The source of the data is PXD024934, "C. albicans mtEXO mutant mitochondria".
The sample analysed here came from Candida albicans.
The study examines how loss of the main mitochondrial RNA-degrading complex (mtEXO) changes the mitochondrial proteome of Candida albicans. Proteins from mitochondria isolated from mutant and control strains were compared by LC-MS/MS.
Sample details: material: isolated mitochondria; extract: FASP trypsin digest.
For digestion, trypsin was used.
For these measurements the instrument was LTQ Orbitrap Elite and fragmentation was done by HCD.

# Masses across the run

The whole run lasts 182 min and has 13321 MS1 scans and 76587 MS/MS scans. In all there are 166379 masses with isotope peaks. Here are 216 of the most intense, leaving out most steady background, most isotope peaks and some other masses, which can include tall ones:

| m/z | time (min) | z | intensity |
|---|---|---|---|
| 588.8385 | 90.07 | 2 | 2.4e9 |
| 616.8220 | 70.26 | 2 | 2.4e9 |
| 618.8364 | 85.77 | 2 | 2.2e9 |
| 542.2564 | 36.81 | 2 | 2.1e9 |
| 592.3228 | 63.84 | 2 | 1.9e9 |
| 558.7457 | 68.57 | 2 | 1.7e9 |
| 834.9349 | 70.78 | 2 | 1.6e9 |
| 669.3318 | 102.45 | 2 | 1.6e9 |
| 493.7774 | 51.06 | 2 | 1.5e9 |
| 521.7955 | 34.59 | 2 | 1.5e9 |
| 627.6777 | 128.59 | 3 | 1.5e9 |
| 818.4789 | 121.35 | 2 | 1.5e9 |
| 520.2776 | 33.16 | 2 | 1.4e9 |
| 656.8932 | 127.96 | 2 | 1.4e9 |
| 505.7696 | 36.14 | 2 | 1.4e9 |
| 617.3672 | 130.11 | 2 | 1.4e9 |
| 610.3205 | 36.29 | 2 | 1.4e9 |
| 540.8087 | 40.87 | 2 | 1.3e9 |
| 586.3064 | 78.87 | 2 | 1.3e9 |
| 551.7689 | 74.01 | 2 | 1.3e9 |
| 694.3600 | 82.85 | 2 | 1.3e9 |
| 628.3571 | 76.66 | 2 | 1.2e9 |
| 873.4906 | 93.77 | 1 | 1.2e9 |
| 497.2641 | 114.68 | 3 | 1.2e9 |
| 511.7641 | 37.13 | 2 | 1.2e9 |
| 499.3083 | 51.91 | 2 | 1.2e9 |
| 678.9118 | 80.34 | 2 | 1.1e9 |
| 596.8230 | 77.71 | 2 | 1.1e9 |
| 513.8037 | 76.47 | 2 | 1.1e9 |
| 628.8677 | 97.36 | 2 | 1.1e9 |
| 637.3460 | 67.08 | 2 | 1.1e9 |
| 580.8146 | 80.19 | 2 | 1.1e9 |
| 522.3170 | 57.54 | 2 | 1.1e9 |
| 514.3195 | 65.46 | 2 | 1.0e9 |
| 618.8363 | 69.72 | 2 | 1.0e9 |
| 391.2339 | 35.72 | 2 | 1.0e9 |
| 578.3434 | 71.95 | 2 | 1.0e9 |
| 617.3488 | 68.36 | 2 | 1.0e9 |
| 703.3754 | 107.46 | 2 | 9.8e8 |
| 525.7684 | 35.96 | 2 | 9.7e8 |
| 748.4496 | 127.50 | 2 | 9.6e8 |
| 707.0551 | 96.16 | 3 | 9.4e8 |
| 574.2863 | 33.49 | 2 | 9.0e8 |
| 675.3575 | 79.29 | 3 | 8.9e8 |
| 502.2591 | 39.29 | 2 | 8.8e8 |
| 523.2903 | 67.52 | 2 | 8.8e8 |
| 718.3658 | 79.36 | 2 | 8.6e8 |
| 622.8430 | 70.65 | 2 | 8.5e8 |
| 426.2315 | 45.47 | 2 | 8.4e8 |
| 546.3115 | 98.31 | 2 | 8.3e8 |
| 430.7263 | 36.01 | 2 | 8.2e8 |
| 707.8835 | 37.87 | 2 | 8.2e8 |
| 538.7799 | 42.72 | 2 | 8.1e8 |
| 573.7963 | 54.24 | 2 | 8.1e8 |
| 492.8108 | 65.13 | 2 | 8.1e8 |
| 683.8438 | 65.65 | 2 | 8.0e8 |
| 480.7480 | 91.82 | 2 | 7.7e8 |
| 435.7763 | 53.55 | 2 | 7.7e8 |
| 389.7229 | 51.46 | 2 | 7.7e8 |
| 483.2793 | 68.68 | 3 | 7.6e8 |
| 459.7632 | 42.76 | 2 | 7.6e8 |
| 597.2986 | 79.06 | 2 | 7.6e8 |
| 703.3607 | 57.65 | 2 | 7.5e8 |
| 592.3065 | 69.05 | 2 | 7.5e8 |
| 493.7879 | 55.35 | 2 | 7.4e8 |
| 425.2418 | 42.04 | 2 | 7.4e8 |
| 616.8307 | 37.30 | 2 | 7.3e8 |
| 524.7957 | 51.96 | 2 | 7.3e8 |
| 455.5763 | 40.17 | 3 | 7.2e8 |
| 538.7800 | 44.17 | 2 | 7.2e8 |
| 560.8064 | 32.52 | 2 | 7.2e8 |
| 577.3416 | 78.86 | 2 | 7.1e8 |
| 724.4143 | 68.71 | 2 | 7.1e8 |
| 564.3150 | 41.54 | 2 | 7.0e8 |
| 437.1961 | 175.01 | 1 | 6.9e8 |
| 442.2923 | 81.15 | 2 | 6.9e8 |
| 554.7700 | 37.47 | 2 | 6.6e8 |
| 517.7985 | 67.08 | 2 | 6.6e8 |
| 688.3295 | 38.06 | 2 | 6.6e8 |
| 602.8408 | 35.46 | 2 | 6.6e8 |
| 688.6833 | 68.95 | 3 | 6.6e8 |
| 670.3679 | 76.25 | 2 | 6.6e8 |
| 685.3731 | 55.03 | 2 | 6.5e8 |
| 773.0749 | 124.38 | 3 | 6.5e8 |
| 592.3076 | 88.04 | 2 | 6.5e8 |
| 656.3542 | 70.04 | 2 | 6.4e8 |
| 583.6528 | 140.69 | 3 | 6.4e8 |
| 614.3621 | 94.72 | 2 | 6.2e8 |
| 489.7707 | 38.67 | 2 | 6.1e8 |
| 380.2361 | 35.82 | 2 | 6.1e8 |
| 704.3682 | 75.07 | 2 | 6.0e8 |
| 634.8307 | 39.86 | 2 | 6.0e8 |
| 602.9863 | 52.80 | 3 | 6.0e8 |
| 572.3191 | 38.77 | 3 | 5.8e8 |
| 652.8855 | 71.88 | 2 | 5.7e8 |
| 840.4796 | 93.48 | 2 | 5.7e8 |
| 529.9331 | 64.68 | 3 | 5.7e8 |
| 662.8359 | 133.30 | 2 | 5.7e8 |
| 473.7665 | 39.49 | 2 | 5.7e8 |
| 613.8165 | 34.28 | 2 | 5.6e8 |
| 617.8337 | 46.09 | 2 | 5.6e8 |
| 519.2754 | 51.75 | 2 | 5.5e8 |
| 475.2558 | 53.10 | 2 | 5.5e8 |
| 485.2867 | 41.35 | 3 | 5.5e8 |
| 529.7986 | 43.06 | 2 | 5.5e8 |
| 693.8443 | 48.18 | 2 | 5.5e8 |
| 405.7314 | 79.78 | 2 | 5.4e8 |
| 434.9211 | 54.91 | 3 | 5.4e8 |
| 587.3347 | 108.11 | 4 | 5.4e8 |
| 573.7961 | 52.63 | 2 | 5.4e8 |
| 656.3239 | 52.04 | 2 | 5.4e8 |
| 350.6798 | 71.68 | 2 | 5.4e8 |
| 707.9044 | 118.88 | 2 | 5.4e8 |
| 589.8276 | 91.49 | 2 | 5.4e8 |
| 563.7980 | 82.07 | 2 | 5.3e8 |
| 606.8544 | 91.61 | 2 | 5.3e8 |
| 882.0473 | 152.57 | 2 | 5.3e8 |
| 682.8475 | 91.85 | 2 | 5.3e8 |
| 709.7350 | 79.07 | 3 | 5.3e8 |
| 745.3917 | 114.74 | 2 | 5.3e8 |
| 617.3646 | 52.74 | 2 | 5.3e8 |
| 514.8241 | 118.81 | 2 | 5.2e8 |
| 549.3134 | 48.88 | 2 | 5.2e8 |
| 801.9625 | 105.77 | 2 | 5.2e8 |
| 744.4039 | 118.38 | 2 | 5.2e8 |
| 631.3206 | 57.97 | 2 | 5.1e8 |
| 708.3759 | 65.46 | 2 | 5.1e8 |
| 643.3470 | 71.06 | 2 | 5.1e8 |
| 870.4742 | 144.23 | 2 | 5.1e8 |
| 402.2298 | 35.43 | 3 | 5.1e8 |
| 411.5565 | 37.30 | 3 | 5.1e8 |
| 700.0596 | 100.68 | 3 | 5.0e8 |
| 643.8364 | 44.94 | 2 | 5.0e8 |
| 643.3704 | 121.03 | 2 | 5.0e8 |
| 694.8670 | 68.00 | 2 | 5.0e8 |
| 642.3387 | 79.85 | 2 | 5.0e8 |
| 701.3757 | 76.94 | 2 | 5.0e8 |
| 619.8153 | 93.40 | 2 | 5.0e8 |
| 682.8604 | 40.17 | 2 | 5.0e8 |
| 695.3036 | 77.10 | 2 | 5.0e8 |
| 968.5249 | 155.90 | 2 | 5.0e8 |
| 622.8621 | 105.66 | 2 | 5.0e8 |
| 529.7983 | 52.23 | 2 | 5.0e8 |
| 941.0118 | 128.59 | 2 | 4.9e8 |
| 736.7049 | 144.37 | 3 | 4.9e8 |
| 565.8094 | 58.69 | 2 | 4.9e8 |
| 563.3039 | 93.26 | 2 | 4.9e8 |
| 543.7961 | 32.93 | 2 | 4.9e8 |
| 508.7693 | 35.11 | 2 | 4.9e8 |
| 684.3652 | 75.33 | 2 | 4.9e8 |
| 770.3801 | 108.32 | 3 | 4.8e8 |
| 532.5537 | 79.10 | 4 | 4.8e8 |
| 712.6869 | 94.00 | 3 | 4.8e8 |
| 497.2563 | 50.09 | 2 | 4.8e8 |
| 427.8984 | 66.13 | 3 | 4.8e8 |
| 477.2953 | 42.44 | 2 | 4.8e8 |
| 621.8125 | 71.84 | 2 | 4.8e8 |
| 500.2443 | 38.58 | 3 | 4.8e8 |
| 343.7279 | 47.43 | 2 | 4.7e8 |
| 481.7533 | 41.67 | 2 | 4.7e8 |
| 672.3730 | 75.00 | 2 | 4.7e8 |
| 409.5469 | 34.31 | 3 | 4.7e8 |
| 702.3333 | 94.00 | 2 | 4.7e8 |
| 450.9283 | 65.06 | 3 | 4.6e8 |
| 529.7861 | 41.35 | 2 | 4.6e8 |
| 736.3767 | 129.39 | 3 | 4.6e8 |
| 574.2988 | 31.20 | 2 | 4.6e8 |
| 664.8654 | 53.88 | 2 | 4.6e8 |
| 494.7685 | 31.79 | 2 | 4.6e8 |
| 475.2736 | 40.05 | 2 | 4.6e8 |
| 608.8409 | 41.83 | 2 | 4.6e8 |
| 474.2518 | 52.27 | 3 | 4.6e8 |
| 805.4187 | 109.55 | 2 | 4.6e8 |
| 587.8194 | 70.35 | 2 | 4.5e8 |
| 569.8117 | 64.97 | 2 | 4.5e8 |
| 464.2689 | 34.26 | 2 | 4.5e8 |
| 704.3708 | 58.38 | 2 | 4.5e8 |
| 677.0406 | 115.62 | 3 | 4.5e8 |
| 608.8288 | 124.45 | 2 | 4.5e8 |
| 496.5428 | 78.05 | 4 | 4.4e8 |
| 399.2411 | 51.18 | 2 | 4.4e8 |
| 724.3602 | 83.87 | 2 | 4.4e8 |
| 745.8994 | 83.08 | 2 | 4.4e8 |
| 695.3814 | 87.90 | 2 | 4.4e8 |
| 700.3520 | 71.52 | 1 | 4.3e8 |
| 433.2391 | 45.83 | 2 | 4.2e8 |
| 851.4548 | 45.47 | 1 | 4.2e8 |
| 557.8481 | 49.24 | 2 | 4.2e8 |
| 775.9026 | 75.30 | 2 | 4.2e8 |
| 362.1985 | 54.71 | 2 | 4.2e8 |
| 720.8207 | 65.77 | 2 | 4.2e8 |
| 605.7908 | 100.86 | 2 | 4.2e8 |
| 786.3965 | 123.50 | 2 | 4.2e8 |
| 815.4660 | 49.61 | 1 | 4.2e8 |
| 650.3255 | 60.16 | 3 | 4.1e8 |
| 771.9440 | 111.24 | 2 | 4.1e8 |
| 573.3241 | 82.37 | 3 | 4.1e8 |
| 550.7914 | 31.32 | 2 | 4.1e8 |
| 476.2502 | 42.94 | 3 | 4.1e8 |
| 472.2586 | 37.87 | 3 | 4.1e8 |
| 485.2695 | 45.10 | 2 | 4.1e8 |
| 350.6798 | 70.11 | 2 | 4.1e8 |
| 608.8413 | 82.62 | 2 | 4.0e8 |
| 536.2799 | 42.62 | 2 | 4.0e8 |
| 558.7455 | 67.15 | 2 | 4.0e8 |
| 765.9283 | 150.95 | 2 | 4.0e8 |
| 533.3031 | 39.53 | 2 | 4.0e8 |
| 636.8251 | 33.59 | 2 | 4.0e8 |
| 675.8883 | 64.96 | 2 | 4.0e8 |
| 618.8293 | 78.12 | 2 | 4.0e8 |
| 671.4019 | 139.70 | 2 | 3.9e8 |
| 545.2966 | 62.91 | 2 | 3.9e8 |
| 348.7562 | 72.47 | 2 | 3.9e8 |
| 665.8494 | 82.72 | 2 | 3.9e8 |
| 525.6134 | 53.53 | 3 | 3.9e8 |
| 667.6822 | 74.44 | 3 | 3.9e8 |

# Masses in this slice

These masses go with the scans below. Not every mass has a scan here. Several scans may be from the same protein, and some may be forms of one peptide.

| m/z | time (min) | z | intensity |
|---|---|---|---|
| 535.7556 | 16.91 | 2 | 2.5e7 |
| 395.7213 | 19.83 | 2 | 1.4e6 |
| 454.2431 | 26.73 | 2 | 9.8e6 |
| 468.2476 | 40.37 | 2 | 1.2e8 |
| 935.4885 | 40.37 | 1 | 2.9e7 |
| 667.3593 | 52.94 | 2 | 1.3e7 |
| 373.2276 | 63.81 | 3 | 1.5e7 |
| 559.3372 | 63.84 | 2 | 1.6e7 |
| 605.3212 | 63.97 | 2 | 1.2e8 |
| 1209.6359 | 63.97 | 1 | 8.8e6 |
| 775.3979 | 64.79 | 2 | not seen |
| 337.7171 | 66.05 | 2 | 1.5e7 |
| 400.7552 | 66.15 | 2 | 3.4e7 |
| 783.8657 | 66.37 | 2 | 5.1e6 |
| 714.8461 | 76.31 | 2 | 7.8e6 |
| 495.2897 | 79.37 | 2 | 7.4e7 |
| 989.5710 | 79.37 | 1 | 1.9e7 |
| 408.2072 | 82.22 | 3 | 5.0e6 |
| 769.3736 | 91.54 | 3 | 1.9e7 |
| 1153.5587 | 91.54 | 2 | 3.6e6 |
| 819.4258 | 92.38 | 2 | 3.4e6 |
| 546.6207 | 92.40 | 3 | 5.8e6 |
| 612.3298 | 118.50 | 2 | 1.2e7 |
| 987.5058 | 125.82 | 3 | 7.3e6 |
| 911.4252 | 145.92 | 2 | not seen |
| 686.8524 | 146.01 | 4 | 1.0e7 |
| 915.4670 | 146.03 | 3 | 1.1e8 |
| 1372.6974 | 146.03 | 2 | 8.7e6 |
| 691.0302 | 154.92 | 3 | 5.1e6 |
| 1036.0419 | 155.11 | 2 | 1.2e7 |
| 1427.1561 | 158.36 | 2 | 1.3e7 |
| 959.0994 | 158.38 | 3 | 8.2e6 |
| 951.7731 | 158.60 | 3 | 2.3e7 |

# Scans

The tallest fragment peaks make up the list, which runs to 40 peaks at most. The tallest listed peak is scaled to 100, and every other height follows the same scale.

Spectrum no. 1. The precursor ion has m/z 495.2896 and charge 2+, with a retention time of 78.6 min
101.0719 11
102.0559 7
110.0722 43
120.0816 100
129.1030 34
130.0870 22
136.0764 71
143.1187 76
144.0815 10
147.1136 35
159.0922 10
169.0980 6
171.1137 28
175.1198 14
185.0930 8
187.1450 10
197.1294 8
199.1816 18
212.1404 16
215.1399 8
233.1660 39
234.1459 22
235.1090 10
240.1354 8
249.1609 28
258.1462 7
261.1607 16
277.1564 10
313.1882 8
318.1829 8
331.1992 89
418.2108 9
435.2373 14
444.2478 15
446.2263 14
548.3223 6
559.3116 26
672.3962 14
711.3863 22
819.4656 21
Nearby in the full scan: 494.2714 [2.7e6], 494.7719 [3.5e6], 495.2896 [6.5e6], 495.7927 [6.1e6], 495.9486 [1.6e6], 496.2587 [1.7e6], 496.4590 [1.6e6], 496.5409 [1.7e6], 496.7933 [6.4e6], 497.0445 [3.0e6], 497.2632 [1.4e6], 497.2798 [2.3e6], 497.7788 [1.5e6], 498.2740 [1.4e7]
Fragment ions: y1 = 147.1136; y2 = 234.1459; y3 = 331.1992; y4 = 446.2263; y5 = 559.3116; y6 = 672.3962; y7 = 819.4656; b2 = 171.1137; b3 = 318.1829; y1-H2O = 129.1030; y1-NH3 = 130.0870; y3-H2O = 313.1882; a2 = 143.1187; PS internal = 185.0930; FI-CO internal = 233.1660; FI internal = 261.1607; Imm-F = 120.0816
Peptide call: AVFIIDPSK
Chance of being right: 99%
Could also be: none
Protein: Thioredoxin peroxidase (PRX1, Q5A5A0)

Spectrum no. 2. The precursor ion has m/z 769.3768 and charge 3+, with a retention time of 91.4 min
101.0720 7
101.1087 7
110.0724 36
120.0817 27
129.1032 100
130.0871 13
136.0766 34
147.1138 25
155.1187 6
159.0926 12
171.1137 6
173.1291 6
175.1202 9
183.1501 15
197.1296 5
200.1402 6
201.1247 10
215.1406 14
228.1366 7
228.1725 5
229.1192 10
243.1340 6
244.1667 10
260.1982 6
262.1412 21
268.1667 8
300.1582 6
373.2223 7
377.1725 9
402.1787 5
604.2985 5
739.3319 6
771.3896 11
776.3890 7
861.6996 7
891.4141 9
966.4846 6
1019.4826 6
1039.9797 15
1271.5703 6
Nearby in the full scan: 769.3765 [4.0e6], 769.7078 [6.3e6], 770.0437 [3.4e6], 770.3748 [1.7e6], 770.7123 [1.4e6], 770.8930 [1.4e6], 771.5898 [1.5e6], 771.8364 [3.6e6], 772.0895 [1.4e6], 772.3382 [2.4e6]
Fragment ions: y1 = 147.1138; y2 = 262.1412; y3 = 377.1725; y5 = 604.2985; y7 = 776.3890; y8 = 891.4141; y9 = 1019.4826; y11 = 1271.5703; y18++ = 1039.9797; b2 = 228.1725; y1-H2O = 129.1032; y1-NH3 = 130.0871; a1 = 101.1087; Imm-Q = 101.0720; Imm-H = 110.0724; Imm-Y = 136.0766
Peptide call: KVATLYDMIDHQDATNLDDK
Chance of being right: 90%
Could also be: none
Protein: Thioredoxin peroxidase (PRX1, Q5A5A0)

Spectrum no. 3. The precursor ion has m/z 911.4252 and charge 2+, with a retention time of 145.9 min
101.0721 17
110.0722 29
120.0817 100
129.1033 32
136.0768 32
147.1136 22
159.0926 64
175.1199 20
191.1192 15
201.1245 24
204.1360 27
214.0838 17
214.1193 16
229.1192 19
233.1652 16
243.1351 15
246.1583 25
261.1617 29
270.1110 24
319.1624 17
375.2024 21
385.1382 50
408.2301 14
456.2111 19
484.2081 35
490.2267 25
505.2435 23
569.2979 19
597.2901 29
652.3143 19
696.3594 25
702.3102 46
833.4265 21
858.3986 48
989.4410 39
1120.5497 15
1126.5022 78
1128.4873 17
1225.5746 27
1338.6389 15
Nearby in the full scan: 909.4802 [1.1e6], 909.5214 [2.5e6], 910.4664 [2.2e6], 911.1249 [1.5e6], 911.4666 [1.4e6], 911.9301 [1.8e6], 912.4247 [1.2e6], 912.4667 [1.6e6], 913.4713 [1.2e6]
Fragment ions: y1 = 175.1199; y2 = 246.1583; y3 = 375.2024; y4 = 490.2267; y6 = 702.3102; y8 = 858.3986; y9 = 989.4410; y10 = 1126.5022; y11 = 1225.5746; y12 = 1338.6389; b3 = 270.1110; b4 = 385.1382; b5 = 484.2081; b6 = 597.2901; b7 = 696.3594; b8 = 833.4265; b11 = 1120.5497; a5 = 456.2111; a6 = 569.2979; Imm-H = 110.0722
Peptide call: PGDDVLVHMGVPDDEAR
Chance of being right: 99%
Could also be: none
Protein: Thioredoxin peroxidase (PRX1, Q5A5A0)

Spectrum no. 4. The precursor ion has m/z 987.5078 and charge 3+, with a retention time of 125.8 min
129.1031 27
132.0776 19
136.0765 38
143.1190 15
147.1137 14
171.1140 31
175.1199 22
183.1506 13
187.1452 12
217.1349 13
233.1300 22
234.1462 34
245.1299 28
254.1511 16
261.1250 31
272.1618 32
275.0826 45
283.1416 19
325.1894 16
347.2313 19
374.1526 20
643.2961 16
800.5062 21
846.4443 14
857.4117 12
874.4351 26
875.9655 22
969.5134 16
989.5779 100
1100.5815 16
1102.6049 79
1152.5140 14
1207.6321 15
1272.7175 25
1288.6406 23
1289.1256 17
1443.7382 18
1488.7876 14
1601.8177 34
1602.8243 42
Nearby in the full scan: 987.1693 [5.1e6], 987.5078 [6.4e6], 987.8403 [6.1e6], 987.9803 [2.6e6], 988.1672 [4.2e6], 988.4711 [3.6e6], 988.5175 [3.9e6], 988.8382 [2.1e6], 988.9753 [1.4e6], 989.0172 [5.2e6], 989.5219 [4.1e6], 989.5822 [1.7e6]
Fragment ions: y1 = 175.1199; y7 = 800.5062; y17++ = 969.5134; b2 = 171.1140; b3 = 272.1618; b3-H2O = 254.1511; a2 = 143.1190; Imm-Y = 136.0765
Peptide call: VATLYDMIDHQDATNLDDKGLQLTIR selected as M+1
Chance of being right: 60%
Could also be: something unlisted - 40%
Protein: Thioredoxin peroxidase (PRX1, Q5A5A0), if the peptide is right

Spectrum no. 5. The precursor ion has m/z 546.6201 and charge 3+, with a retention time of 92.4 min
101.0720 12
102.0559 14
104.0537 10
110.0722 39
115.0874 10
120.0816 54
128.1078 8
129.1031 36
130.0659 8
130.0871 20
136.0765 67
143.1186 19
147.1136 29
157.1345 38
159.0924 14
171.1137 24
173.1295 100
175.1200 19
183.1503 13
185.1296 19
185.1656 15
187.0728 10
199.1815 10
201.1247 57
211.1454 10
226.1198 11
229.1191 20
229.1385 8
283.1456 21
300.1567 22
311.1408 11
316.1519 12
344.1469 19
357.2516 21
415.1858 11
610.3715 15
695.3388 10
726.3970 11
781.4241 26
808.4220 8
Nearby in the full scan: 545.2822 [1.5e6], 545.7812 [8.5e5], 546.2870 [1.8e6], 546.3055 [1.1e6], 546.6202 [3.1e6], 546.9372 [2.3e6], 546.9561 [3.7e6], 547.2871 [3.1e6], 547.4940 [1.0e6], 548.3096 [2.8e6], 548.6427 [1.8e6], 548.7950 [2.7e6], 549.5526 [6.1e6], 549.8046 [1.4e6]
Fragment ions: y1 = 147.1136; y7 = 781.4241; b2 = 201.1247; b3 = 316.1519; y1-H2O = 129.1031; y1-NH3 = 130.0871; a2 = 173.1295; IDA internal = 300.1567; DID internal = 344.1469; DIDA internal = 415.1858; Imm-E = 102.0559; Imm-H = 110.0722
Peptide call: SIDIDALEPDAHLTK
Chance of being right: 90%
Could also be: none
Protein: Actin-related protein 2/3 complex subunit 5 (ARC15, Q59RN2)

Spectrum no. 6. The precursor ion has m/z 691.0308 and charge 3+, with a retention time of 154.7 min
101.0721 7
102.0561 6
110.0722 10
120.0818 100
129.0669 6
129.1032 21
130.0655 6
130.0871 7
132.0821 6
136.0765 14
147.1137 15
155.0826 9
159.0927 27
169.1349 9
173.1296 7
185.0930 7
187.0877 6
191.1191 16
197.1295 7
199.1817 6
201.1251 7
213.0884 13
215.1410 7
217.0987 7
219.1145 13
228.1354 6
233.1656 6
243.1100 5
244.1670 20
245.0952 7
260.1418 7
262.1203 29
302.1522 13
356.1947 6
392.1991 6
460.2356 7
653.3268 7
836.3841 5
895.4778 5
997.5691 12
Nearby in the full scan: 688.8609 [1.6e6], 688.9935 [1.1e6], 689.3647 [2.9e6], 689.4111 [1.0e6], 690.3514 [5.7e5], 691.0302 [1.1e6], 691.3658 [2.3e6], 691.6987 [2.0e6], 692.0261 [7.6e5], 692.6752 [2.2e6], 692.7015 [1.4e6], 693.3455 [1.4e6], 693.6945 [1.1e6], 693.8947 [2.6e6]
Fragment ions: y1 = 147.1137; y2 = 244.1670; y9 = 997.5691; b2 = 262.1203; y1-H2O = 129.1032; y1-NH3 = 130.0871; b2-NH3 = 245.0952; PG internal = 155.0826; PS internal = 185.0930; TL-H2O internal = 197.1295; PD internal = 213.0884; TL internal = 215.1410; NL internal = 228.1354; NQ internal = 243.1100; PGF internal = 302.1522; LNQ internal = 356.1947; Imm-Q = 101.0721; Imm-F = 120.0818; Imm-W = 159.0927
Peptide call: FNLPGFWPDPSTLNQIPK
Chance of being right: 60%
Could also be: something unlisted - 40%
Protein: Pet100p (PET100, A0A1D8PES2), if the peptide is right

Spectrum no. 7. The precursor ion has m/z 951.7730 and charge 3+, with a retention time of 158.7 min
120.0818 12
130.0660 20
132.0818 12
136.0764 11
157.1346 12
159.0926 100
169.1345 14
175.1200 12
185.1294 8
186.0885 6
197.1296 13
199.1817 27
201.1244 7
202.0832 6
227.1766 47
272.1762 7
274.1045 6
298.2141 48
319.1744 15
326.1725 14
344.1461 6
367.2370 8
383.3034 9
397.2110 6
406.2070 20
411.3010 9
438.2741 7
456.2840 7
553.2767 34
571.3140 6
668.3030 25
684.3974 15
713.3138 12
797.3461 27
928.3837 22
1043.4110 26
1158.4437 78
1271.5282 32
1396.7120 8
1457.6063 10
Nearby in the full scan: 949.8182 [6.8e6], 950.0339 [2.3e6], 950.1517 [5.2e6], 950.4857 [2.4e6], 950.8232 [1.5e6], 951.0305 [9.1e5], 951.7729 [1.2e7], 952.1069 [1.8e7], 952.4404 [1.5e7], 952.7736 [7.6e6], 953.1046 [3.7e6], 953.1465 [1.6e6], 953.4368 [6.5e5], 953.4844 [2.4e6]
Fragment ions: y1 = 175.1200; y3 = 319.1744; y4 = 406.2070; y5 = 553.2767; y6 = 668.3030; y7 = 797.3461; y8 = 928.3837; y9 = 1043.4110; y10 = 1158.4437; y11 = 1271.5282; y12 = 1457.6063; b2 = 227.1766; b3 = 298.2141; b4 = 411.3010; b7 = 684.3974; b14 = 1396.7120; a2 = 199.1817; a4 = 383.3034; LA-CO internal = 157.1346; PV-CO internal = 169.1345; LA internal = 185.1294; AN internal = 186.0885; PV internal = 197.1296; IS internal = 201.1244; NS internal = 202.0832; SAD internal = 274.1045; PVE internal = 326.1725; IDD internal = 344.1461; PVEA internal = 397.2110; Imm-F = 120.0818; Imm-W = 159.0926
Peptide call: LLAISADPVEANSDWIDDMEDFSGSR
Chance of being right: 99%
Could also be: none
Protein: Thioredoxin peroxidase (PRX1, Q5A5A0)

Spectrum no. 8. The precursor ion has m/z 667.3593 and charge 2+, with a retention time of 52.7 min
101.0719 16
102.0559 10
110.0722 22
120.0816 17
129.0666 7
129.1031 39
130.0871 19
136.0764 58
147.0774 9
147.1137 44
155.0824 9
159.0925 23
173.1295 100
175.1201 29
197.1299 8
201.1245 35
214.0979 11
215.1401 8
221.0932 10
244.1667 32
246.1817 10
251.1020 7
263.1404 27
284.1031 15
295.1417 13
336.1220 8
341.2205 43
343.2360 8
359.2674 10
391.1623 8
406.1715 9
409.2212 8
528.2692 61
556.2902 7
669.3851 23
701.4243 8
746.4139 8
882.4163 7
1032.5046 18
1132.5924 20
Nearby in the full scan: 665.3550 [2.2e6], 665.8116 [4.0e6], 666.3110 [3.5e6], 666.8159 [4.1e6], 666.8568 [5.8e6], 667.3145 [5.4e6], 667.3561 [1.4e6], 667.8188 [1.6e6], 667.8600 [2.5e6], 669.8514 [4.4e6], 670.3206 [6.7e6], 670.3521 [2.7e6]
Fragment ions: y1 = 147.1137; y2 = 246.1817; y3 = 359.2674; y6 = 701.4243; y10 = 1132.5924; b2 = 201.1245; y1-H2O = 129.1031; y1-NH3 = 130.0871; a2 = 173.1295; Imm-Q = 101.0719; Imm-E = 102.0559
Peptide call: SLSSEQQDVLVK selected as M+1
Chance of being right: 85%
Could also be: something unlisted - 15%
Protein: Actin-related protein 2/3 complex subunit 5 (ARC15, Q59RN2)

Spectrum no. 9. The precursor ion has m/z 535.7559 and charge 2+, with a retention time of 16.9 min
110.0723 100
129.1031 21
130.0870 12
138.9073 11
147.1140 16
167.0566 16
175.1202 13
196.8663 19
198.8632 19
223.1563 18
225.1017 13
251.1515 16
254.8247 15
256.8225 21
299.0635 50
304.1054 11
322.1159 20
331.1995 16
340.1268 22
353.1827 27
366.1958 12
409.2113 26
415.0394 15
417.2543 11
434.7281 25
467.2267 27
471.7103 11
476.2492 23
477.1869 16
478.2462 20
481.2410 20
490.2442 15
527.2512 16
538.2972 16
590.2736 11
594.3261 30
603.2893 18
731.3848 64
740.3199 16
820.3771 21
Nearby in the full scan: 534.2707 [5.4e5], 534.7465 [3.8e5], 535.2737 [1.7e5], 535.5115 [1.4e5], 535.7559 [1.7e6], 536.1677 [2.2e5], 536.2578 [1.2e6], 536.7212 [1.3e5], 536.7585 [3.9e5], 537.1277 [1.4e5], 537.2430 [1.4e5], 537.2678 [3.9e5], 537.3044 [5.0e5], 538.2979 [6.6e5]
Fragment ions: no assignments
Peptide call: no confident match

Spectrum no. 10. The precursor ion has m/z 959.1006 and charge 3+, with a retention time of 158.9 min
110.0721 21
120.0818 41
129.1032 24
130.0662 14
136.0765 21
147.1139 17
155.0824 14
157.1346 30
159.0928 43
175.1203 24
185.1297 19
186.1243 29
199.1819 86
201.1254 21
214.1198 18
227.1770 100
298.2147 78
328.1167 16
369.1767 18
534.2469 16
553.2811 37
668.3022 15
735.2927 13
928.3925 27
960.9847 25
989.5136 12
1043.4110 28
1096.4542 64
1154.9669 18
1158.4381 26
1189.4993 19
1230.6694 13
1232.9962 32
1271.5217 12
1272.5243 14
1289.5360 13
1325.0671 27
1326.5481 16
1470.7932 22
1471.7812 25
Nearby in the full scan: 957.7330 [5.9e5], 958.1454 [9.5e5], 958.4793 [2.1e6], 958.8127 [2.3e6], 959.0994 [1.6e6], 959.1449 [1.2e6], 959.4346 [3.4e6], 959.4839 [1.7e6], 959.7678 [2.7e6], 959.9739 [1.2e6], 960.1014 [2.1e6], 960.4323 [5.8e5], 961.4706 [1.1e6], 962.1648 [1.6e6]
Fragment ions: y1 = 175.1203; y5 = 553.2811; y6 = 668.3022; y8 = 928.3925; y9 = 1043.4110; y10 = 1158.4381; y11 = 1271.5217; y19++ = 1096.4542; y21++ = 1189.4993; y22++ = 1232.9962; y23++ = 1289.5360; y24++ = 1325.0671; b2 = 227.1770; b3 = 298.2147; a2 = 199.1819; LA-CO internal = 157.1346; LA internal = 185.1297; IS internal = 201.1254; Imm-F = 120.0818; Imm-W = 159.0928; y11 M+1 = 1272.5243
Peptide call: LLAISADPVEANSDWIDDMEDFSGSR, carrying a sodium ion in place of a proton (+21.982 Da) at an undetermined site
Chance of being right: 40%
Could also be: something unlisted - 60%
Protein: Thioredoxin peroxidase (PRX1, Q5A5A0), if the peptide is right

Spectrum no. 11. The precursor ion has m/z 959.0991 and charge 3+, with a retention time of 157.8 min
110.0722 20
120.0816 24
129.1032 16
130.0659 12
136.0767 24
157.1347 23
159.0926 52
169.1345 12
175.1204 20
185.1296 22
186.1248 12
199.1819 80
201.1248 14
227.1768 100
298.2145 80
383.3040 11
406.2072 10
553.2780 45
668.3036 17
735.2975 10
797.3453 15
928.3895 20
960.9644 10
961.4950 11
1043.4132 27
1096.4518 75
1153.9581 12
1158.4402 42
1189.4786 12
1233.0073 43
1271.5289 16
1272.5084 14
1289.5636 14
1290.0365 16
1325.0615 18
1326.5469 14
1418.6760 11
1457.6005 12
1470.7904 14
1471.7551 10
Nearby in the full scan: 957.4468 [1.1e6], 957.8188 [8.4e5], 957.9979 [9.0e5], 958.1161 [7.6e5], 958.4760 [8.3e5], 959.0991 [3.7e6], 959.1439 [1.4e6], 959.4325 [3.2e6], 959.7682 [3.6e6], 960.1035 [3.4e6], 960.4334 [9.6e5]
Relative to scan 7, the neutral mass is about 21.98 Da heavier. Recurring here: scan 7's y5, y6, y7, y8, y9, y10, y11 and y12. Moved by the same mass: scan 7's b14 to 1418.6760.
Fragment ions: y1 = 175.1204; y4 = 406.2072; y5 = 553.2780; y6 = 668.3036; y7 = 797.3453; y8 = 928.3895; y9 = 1043.4132; y10 = 1158.4402; y11 = 1271.5289; y12 = 1457.6005; y19++ = 1096.4518; y20++ = 1153.9581; y21++ = 1189.4786; y22++ = 1233.0073; y24++ = 1325.0615; b2 = 227.1768; b3 = 298.2145; b14 = 1418.6760; a2 = 199.1819; LA-CO internal = 157.1347; LA internal = 185.1296; IS internal = 201.1248; Imm-F = 120.0816; Imm-W = 159.0926
Peptide call: LLAISADPVEANSDWIDDMEDFSGSR with a sodium ion in place of a proton (+21.982 Da) (unlocalised)
Chance of being right: 90%
Could also be: none
Protein: Thioredoxin peroxidase (PRX1, Q5A5A0)

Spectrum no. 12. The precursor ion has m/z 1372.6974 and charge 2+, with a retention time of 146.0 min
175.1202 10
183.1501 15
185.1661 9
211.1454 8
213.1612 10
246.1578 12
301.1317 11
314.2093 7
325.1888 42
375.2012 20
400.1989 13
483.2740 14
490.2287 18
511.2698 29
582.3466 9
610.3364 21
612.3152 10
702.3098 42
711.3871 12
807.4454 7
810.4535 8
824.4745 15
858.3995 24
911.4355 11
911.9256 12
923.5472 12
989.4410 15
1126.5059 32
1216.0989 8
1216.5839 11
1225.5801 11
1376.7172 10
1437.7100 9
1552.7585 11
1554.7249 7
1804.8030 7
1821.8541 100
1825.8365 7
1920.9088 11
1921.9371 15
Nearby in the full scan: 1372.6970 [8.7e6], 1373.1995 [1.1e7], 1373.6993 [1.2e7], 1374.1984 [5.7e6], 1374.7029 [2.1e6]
Relative to scan 3, this peptide measures about 922.54 Da heavier. Shared peaks include that scan's y2, y3, y4, y6, y8, y9, y10 and y11.
Fragment ions: y1 = 175.1202; y2 = 246.1578; y3 = 375.2012; y4 = 490.2287; y6 = 702.3098; y8 = 858.3995; y9 = 989.4410; y10 = 1126.5059; y11 = 1225.5801; y14 = 1552.7585; y17 = 1821.8541; y17++ = 911.4355; y18 = 1920.9088; y22++ = 1216.0989; b2 = 213.1612; b3 = 314.2093; b7 = 824.4745; b8 = 923.5472; b7-NH3 = 807.4454; a2 = 185.1661; PI-CO internal = 183.1501; PI internal = 211.1454; NW internal = 301.1317; PIN internal = 325.1888; NWV internal = 400.1989; PINW internal = 511.2698; PINWV internal = 610.3364
Peptide call: VITPINWVPGDDVLVHMGVPDDEAR
Chance of being right: 99%
Could also be: none
Protein: Thioredoxin peroxidase (PRX1, Q5A5A0)

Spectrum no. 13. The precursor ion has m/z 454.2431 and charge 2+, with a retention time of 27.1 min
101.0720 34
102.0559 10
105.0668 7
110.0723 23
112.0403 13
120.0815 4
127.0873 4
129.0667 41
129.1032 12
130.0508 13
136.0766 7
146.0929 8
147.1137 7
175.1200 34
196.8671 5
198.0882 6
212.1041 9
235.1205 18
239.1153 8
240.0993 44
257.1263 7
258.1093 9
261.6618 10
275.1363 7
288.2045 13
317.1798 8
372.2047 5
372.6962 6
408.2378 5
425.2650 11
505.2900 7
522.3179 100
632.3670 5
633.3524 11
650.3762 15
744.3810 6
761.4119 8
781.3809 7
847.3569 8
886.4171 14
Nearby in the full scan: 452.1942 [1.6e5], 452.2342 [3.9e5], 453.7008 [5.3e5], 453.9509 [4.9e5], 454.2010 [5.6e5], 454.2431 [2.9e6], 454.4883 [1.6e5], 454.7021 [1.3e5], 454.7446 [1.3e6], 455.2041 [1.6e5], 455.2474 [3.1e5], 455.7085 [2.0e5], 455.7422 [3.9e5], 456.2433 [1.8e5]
Fragment ions: y1 = 175.1200; y2 = 288.2045; y3 = 425.2650; y4 = 522.3179; y4++ = 261.6618; y5 = 650.3762; b1 = 130.0508; b2 = 258.1093; y3-NH3 = 408.2378; y4-NH3 = 505.2900; y5-NH3 = 633.3524; y5-NH3++ = 317.1798; y6-NH3 = 761.4119; b2-H2O = 240.0993; a1 = 102.0559; PH internal = 235.1205; QQ internal = 257.1263; Imm-Q = 101.0720; Imm-H = 110.0723
Peptide call: (ac)-SQQPHLR
Chance of being right: 99%
Could also be: none
Protein: Thioredoxin peroxidase (PRX1, Q5A5A0)

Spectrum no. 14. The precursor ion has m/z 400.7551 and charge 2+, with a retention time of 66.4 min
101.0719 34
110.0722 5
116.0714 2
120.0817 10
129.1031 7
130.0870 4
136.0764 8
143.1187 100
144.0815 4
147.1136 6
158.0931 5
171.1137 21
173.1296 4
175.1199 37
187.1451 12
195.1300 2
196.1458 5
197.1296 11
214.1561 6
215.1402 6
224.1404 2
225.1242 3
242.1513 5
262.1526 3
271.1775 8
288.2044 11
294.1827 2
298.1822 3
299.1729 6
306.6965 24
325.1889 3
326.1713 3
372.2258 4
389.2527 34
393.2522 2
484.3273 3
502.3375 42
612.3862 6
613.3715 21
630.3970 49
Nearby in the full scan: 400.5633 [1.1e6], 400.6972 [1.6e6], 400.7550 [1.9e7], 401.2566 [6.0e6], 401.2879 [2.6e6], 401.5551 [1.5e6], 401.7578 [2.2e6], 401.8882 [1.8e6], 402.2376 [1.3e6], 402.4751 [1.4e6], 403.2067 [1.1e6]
Fragment ions: y1 = 175.1199; y2 = 288.2044; y3 = 389.2527; y4 = 502.3375; y5 = 630.3970; b2 = 171.1137; b3 = 299.1729; y1-NH3 = 158.0931; y3-NH3 = 372.2258; y4-H2O = 484.3273; y5-H2O = 612.3862; y5-NH3 = 613.3715; y5-H2O++ = 306.6965; a2 = 143.1187; a3 = 271.1775; LT-CO internal = 187.1451; LT-H2O internal = 197.1296; LQ-CO internal = 214.1561; LT internal = 215.1402; LQ internal = 242.1513; Imm-Q = 101.0719
Peptide call: GLQLTIR
Chance of being right: 80%
Could also be: something unlisted - 20%
Protein: Thioredoxin peroxidase (PRX1, Q5A5A0), if the peptide is right

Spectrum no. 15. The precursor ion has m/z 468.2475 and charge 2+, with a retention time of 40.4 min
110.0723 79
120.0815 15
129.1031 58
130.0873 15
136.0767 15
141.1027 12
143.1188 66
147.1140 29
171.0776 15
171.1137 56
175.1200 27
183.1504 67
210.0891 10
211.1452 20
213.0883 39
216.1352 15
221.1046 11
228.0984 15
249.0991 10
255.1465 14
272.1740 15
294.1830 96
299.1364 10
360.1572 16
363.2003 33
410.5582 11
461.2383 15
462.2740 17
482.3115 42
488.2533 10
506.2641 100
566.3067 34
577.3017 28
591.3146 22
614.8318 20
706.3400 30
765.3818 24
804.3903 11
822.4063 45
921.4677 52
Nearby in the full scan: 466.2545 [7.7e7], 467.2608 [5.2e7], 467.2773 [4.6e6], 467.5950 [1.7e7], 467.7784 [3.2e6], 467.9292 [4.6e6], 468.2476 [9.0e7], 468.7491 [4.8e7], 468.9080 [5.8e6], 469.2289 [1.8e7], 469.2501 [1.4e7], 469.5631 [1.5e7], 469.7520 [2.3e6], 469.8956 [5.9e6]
Fragment ions: y1 = 147.1140; y2 = 294.1830; y4 = 506.2641; y5 = 577.3017; y7 = 765.3818; y8 = 822.4063; b2 = 171.1137; y1-H2O = 129.1031; y1-NH3 = 130.0873; y4-H2O = 488.2533; y8-H2O = 804.3903; a2 = 143.1188; PD internal = 213.0883; PDF internal = 360.1572; Imm-F = 120.0815
Peptide call: LGSTAPDFK
Chance of being right: 99%
Could also be: none
Protein: Thioredoxin peroxidase (PRX1, Q5A5A0)

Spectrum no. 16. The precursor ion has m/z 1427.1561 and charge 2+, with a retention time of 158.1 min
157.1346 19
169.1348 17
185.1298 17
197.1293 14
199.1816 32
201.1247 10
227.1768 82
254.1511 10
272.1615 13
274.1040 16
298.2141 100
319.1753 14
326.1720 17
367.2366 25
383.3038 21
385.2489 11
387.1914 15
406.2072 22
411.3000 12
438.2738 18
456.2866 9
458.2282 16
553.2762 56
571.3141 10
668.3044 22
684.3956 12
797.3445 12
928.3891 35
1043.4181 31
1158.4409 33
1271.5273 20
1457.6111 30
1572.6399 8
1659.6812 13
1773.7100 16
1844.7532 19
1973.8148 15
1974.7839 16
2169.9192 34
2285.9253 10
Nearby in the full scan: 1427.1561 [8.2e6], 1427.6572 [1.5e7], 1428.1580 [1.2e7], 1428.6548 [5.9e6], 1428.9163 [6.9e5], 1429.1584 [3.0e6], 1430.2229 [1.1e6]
The same neutral mass as scan 7, in a different charge state. Shared peaks include scan 7's y5, y6, y7, y8, y9, y10, y11 and y12.
Fragment ions: y3 = 319.1753; y4 = 406.2072; y5 = 553.2762; y6 = 668.3044; y7 = 797.3445; y8 = 928.3891; y9 = 1043.4181; y10 = 1158.4409; y11 = 1271.5273; y12 = 1457.6111; y13 = 1572.6399; y14 = 1659.6812; y15 = 1773.7100; y16 = 1844.7532; y19 = 2169.9192; b2 = 227.1768; b3 = 298.2141; b4 = 411.3000; b7 = 684.3956; a2 = 199.1816; a4 = 383.3038; LA-CO internal = 157.1346; PV-CO internal = 169.1348; LA internal = 185.1298; PV internal = 197.1293; IS internal = 201.1247; AIS-H2O internal = 254.1511; AIS internal = 272.1615; SAD internal = 274.1040; PVE internal = 326.1720; LAIS internal = 385.2489; ISAD internal = 387.1914
Peptide call: LLAISADPVEANSDWIDDMEDFSGSR
Chance of being right: 99%
Could also be: none
Protein: Thioredoxin peroxidase (PRX1, Q5A5A0)

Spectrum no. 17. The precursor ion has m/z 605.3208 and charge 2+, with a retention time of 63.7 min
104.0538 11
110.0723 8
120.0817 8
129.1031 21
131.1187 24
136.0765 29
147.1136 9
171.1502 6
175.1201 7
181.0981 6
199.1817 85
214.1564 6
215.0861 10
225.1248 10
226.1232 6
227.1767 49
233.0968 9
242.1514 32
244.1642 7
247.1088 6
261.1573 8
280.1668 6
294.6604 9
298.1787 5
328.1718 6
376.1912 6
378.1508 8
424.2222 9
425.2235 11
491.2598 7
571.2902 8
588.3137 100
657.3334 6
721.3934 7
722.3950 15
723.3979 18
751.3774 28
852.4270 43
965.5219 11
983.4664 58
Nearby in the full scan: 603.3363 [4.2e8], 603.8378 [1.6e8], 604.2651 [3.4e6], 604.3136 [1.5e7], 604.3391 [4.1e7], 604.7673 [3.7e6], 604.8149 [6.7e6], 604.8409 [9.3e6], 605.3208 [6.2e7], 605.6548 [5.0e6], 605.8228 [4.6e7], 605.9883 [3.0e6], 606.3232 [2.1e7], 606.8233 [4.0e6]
Fragment ions: y1 = 175.1201; y5 = 491.2598; y6 = 588.3137; y6++ = 294.6604; y7 = 751.3774; y7++ = 376.1912; y8 = 852.4270; y9 = 983.4664; b2 = 227.1767; y6-NH3 = 571.2902; a2 = 199.1817; MT-H2O internal = 215.0861; MT internal = 233.0968; Imm-M = 104.0538; Imm-Y = 136.0765
Peptide call: LIMTYPASTGR
Chance of being right: 99%
Could also be: none
Protein: Thioredoxin peroxidase (PRX1, Q5A5A0)

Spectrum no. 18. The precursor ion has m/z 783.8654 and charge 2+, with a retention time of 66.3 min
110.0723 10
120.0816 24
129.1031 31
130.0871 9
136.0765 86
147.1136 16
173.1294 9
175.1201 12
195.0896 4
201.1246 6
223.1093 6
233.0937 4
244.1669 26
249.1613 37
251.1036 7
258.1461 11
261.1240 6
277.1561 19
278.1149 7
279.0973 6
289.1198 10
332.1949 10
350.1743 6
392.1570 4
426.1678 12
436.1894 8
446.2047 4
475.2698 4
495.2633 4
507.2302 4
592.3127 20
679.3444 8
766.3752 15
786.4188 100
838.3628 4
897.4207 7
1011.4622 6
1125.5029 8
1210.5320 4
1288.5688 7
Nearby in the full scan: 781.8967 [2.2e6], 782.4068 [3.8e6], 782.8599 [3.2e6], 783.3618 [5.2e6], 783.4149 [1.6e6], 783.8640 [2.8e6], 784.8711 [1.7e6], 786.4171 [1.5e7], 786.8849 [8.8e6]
Fragment ions: y1 = 147.1136; y3 = 332.1949; y4 = 495.2633; y5 = 592.3127; y6 = 679.3444; y7 = 766.3752; y8 = 897.4207; y9 = 1011.4622; y10 = 1125.5029; y11 = 1288.5688; b2 = 277.1561; y1-H2O = 129.1031; y1-NH3 = 130.0871; y2-NH3 = 258.1461; a2 = 249.1613; PY internal = 261.1240; YN internal = 278.1149; YNN internal = 392.1570; PYGQ internal = 446.2047; Imm-Y = 136.0765
Peptide call: YLYNNMSSPYGQK selected as M+2
Chance of being right: 99%
Could also be: none
Protein: Actin-related protein 2/3 complex subunit 5 (ARC15, Q59RN2)

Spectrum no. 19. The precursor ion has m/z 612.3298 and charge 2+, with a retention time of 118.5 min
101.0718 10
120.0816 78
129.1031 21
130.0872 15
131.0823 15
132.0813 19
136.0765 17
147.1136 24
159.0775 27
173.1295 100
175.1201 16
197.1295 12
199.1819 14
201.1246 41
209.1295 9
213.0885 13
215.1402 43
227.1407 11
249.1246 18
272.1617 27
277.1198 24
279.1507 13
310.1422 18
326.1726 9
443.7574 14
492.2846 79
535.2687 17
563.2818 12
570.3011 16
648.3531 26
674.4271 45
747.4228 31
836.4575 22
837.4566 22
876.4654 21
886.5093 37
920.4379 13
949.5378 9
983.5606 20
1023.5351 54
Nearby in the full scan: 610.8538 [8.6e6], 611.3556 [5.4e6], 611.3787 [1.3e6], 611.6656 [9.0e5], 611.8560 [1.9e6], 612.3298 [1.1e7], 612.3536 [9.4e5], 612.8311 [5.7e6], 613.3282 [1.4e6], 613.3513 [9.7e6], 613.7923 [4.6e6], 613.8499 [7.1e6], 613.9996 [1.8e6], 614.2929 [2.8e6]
Fragment ions: y1 = 175.1201; y4 = 535.2687; y5 = 648.3531; y6 = 747.4228; y7 = 876.4654; y8 = 1023.5351; b2 = 201.1246; a2 = 173.1295; Imm-F = 120.0816
Peptide call: TVFEVLC(cam)SIR
Chance of being right: 99%
Could also be: none
Protein: Actin-related protein 2/3 complex subunit 5 (ARC15, Q59RN2)

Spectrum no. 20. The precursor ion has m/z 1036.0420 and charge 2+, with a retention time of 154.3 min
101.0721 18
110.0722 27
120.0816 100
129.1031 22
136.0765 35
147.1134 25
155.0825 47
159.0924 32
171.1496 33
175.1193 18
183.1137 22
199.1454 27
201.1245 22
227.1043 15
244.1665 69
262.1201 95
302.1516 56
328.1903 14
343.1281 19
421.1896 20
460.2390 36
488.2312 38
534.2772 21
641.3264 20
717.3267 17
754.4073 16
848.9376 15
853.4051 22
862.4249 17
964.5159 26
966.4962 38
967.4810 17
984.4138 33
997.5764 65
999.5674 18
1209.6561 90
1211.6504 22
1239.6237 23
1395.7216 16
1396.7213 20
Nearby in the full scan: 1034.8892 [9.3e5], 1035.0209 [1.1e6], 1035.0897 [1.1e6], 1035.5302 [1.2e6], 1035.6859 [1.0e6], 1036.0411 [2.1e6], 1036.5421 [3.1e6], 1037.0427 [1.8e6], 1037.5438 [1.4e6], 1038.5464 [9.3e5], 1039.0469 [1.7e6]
Fragment ions: y1 = 147.1134; y2 = 244.1665; y9 = 997.5764; y11 = 1209.6561; y12 = 1395.7216; y15++ = 848.9376; b2 = 262.1201; b7 = 862.4249; y1-H2O = 129.1031; PG internal = 155.0825; PGF internal = 302.1516; PGFW internal = 488.2312; PSTLNQ internal = 641.3264; Imm-Q = 101.0721; Imm-F = 120.0816; Imm-W = 159.0924; y12 M+1 = 1396.7213
Peptide call: FNLPGFWPDPSTLNQIPK
Chance of being right: 90%
Could also be: none
Protein: Pet100p (PET100, A0A1D8PES2)

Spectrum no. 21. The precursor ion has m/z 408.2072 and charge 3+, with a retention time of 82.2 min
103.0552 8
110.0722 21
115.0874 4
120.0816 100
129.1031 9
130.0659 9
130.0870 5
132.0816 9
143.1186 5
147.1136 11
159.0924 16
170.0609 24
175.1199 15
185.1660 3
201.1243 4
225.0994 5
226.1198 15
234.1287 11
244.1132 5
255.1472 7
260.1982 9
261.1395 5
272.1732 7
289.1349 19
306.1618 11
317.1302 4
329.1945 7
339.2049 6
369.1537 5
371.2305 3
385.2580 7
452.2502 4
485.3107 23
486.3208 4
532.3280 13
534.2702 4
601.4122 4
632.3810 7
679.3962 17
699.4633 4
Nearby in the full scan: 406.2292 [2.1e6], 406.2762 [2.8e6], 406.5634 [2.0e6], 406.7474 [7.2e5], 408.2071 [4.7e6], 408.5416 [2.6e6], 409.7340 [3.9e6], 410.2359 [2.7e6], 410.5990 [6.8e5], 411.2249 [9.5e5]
Fragment ions: y1 = 175.1199; y2 = 272.1732; y3 = 385.2580; y4 = 532.3280; y5 = 679.3962; y7++ = 452.2502; y2-NH3 = 255.1472; SH internal = 225.0994; Imm-H = 110.0722; Imm-F = 120.0816
Peptide call: FGDSHFFLPR
Chance of being right: 99%
Could also be: none
Protein: Vac7p (VAC7, Q59PA6)

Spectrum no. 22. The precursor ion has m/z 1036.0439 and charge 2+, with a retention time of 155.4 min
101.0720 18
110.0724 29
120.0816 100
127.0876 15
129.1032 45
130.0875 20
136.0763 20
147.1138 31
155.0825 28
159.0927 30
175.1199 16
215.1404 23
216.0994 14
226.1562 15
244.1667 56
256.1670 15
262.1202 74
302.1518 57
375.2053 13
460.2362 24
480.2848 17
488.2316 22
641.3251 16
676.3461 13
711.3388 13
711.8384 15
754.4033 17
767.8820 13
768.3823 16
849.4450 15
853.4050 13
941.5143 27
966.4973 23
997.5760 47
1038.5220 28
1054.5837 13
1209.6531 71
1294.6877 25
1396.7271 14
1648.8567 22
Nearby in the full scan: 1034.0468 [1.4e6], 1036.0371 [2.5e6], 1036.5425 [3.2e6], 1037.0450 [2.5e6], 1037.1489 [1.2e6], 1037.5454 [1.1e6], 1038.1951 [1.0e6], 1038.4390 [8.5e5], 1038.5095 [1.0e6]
Same precursor as scan 20. Recurring here: that scan's b2, y1, y2, y9 and y11.
Fragment ions: y1 = 147.1138; y2 = 244.1667; y9 = 997.5760; y11 = 1209.6531; b2 = 262.1202; b3 = 375.2053; b6 = 676.3461; y1-H2O = 129.1032; y1-NH3 = 130.0875; y2-H2O = 226.1562; PG-CO internal = 127.0876; PG internal = 155.0825; TL internal = 215.1404; PGF internal = 302.1518; PGFW internal = 488.2316; PSTLNQ internal = 641.3251; Imm-Q = 101.0720; Imm-F = 120.0816; Imm-W = 159.0927
Peptide call: FNLPGFWPDPSTLNQIPK
Chance of being right: 90%
Could also be: none
Protein: Pet100p (PET100, A0A1D8PES2)

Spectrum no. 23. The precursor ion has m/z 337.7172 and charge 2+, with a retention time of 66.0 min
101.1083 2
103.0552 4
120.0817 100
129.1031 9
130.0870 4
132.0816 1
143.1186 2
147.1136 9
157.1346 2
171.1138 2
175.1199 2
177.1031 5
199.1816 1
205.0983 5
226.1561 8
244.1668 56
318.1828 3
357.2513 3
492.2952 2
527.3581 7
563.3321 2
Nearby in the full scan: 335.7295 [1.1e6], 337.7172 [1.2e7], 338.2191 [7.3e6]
Fragment ions: no assignments
Peptide call: not identified

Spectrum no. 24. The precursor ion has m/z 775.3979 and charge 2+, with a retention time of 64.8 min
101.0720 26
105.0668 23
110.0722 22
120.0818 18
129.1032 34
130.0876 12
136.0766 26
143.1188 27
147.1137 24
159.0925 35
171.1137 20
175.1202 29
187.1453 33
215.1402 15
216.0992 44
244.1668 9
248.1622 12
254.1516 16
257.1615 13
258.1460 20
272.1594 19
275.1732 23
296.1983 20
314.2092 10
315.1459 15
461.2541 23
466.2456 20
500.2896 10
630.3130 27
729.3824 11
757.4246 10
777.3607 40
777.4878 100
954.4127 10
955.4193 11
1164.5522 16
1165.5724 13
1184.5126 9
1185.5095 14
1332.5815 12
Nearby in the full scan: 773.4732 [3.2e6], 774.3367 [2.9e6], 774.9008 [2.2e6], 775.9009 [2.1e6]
Fragment ions: y1 = 147.1137; y2 = 244.1668; y6 = 630.3130; y7 = 729.3824; b2 = 215.1402; y1-H2O = 129.1032; y1-NH3 = 130.0876; a2 = 187.1453; Imm-Q = 101.0720; Imm-Y = 136.0766
Peptide call: TLQTDYVVPDSSPK
Chance of being right: 90%
Could also be: none
Protein: UDP-N-acetylglucosamine--dolichyl-phosphate N-acetylglucosaminephosphotransferase (ALG7, A0A1D8PI58)

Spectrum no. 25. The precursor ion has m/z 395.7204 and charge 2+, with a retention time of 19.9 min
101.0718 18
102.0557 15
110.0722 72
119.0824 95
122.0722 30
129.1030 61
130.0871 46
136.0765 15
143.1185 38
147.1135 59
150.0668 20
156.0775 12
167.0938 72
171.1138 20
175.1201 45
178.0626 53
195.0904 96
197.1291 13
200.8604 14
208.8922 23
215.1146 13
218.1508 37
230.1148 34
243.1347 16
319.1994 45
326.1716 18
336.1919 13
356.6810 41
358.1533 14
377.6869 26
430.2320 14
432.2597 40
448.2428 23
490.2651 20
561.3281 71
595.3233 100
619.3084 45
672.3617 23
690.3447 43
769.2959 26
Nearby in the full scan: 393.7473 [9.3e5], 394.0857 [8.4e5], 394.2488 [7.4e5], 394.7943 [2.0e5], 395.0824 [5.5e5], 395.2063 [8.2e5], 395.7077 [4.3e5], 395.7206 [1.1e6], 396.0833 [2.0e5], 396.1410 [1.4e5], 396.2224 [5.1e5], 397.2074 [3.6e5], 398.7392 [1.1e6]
Fragment ions: y1 = 147.1135; y2 = 218.1508; y3 = 319.1994; y4 = 448.2428; y5 = 561.3281; b2 = 230.1148; y1-H2O = 129.1030; y1-NH3 = 130.0871; y4-H2O = 430.2320; y6-NH3 = 672.3617; y6-H2O++ = 336.1919; b3-NH3 = 326.1716; Imm-Q = 101.0718; Imm-E = 102.0557
Peptide call: TQLETAK
Chance of being right: 99%
Could also be: none
Protein: Pet100p (PET100, A0A1D8PES2)

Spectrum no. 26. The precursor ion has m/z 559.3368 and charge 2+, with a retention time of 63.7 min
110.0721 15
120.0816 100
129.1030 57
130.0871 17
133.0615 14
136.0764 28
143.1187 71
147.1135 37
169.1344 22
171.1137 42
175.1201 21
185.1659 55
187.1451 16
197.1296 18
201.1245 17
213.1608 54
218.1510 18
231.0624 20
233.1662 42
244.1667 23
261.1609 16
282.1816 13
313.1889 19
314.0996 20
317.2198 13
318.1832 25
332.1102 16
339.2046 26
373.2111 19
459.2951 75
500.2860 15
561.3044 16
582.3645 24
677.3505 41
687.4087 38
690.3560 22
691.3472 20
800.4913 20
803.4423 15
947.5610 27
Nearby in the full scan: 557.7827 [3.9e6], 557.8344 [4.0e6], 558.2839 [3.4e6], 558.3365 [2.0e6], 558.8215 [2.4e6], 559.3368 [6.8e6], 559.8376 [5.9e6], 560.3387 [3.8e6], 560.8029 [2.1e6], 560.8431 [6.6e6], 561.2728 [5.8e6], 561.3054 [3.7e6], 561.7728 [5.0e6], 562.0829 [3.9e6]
Compared with scan 1, the neutral mass is about 128.09 Da heavier. The peaks in common include scan 1's b2, b3 and y1. Moved by the same mass: scan 1's y3 to 459.2951 (y4 here), y5 to 687.4087 (y6 here), y6 to 800.4913 (y7 here), y7 to 947.5610 (y8 here).
Fragment ions: y1 = 147.1135; y4 = 459.2951; y6 = 687.4087; y7 = 800.4913; y8 = 947.5610; b2 = 171.1137; b3 = 318.1832; y1-H2O = 129.1030; y1-NH3 = 130.0871; a2 = 143.1187; PSK internal = 313.1889; Imm-F = 120.0816
Peptide call: AVFIIDPSKK
Chance of being right: 99%
Could also be: none
Protein: Thioredoxin peroxidase (PRX1, Q5A5A0)

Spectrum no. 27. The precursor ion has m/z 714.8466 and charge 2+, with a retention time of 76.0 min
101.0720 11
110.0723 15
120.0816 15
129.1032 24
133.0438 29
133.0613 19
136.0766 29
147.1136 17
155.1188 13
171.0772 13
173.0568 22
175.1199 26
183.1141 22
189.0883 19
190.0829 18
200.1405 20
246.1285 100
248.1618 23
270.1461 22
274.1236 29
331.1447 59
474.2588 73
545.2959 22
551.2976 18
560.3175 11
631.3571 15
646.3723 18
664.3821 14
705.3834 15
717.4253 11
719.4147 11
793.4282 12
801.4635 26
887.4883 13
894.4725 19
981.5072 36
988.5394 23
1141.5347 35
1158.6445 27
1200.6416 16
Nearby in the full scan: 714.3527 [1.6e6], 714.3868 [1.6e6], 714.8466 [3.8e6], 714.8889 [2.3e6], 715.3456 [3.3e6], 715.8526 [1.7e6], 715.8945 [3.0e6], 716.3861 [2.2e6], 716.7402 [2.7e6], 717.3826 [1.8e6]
Fragment ions: y1 = 175.1199; y5 = 551.2976; y6 = 664.3821; y7 = 793.4282; y8 = 894.4725; y9 = 981.5072; y10 = 1141.5347; b2 = 189.0883; y6-H2O = 646.3723; b2-H2O = 171.0772; b3-H2O = 270.1461; Imm-F = 120.0816; Imm-C(cam) = 133.0438
Peptide call: TSVC(cam)STELSAFAR
Chance of being right: 99%
Could also be: none
Protein: Thioredoxin peroxidase (PRX1, Q5A5A0)

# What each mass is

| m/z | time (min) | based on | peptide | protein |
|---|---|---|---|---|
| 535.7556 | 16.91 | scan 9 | unknown | - |
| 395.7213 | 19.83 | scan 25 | TQLETAK | PET100 |
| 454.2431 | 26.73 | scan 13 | (ac)-SQQPHLR | PRX1 |
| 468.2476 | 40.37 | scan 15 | LGSTAPDFK | PRX1 |
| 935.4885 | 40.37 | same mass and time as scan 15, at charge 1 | LGSTAPDFK | PRX1 |
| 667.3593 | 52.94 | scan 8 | SLSSEQQDVLVK selected as M+1 | ARC15 |
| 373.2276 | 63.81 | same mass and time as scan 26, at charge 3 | AVFIIDPSKK | PRX1 |
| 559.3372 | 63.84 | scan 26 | AVFIIDPSKK | PRX1 |
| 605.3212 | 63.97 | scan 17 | LIMTYPASTGR | PRX1 |
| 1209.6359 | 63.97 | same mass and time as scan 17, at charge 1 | LIMTYPASTGR | PRX1 |
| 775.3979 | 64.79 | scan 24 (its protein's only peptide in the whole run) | TLQTDYVVPDSSPK | ALG7 (rests on one peptide) |
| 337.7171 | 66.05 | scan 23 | unknown | - |
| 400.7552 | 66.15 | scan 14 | GLQLTIR (uncertain) | PRX1, if the peptide is right |
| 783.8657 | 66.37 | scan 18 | YLYNNMSSPYGQK selected as M+2 | ARC15 |
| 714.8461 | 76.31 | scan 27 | TSVC(cam)STELSAFAR | PRX1 |
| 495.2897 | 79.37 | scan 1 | AVFIIDPSK | PRX1 |
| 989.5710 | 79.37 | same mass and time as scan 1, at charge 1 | AVFIIDPSK | PRX1 |
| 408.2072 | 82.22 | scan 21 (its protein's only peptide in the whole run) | FGDSHFFLPR | VAC7 (rests on one peptide) |
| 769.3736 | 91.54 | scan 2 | KVATLYDMIDHQDATNLDDK | PRX1 |
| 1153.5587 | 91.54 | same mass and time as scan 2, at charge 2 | KVATLYDMIDHQDATNLDDK | PRX1 |
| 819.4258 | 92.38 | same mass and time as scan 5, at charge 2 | SIDIDALEPDAHLTK | ARC15 |
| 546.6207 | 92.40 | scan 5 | SIDIDALEPDAHLTK | ARC15 |
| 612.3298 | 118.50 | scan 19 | TVFEVLC(cam)SIR | ARC15 |
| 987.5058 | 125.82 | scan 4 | VATLYDMIDHQDATNLDDKGLQLTIR selected as M+1 (uncertain) | PRX1, if the peptide is right |
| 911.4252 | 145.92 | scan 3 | PGDDVLVHMGVPDDEAR | PRX1 |
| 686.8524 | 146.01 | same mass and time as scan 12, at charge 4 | VITPINWVPGDDVLVHMGVPDDEAR | PRX1 |
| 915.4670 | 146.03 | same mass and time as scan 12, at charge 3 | VITPINWVPGDDVLVHMGVPDDEAR | PRX1 |
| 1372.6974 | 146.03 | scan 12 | VITPINWVPGDDVLVHMGVPDDEAR | PRX1 |
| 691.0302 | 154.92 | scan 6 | FNLPGFWPDPSTLNQIPK (uncertain) | PET100, if the peptide is right |
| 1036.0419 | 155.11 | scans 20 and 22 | FNLPGFWPDPSTLNQIPK | PET100 |
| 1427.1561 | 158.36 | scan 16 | LLAISADPVEANSDWIDDMEDFSGSR | PRX1 |
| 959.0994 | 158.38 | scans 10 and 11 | LLAISADPVEANSDWIDDMEDFSGSR plus a sodium ion in place of a proton (+21.982 Da), site not determined | PRX1 |
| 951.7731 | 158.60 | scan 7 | LLAISADPVEANSDWIDDMEDFSGSR | PRX1 |

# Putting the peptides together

- Scans 1, 2, 3, 7, 11, 12, 13, 15, 16, 17, 26 and 27: 10 peptides of Thioredoxin peroxidase (PRX1, Q5A5A0). These scans cover residues 22-37, 66-78, 90-115, 127-146, 154-163, 166-176 and 196-220 of its 243 residues. Scans 4, 10 and 14 may belong here too.
- Scans 5, 8, 18 and 19: 4 peptides of Actin-related protein 2/3 complex subunit 5 (ARC15, Q59RN2). These scans cover residues 8-22, 80-89 and 103-127 of its 158 residues.
- Scans 20, 22 and 25: 2 peptides of Pet100p (PET100, A0A1D8PES2). These scans cover residues 14-20 and 43-60 of its 107 residues. Scan 6 may belong here too.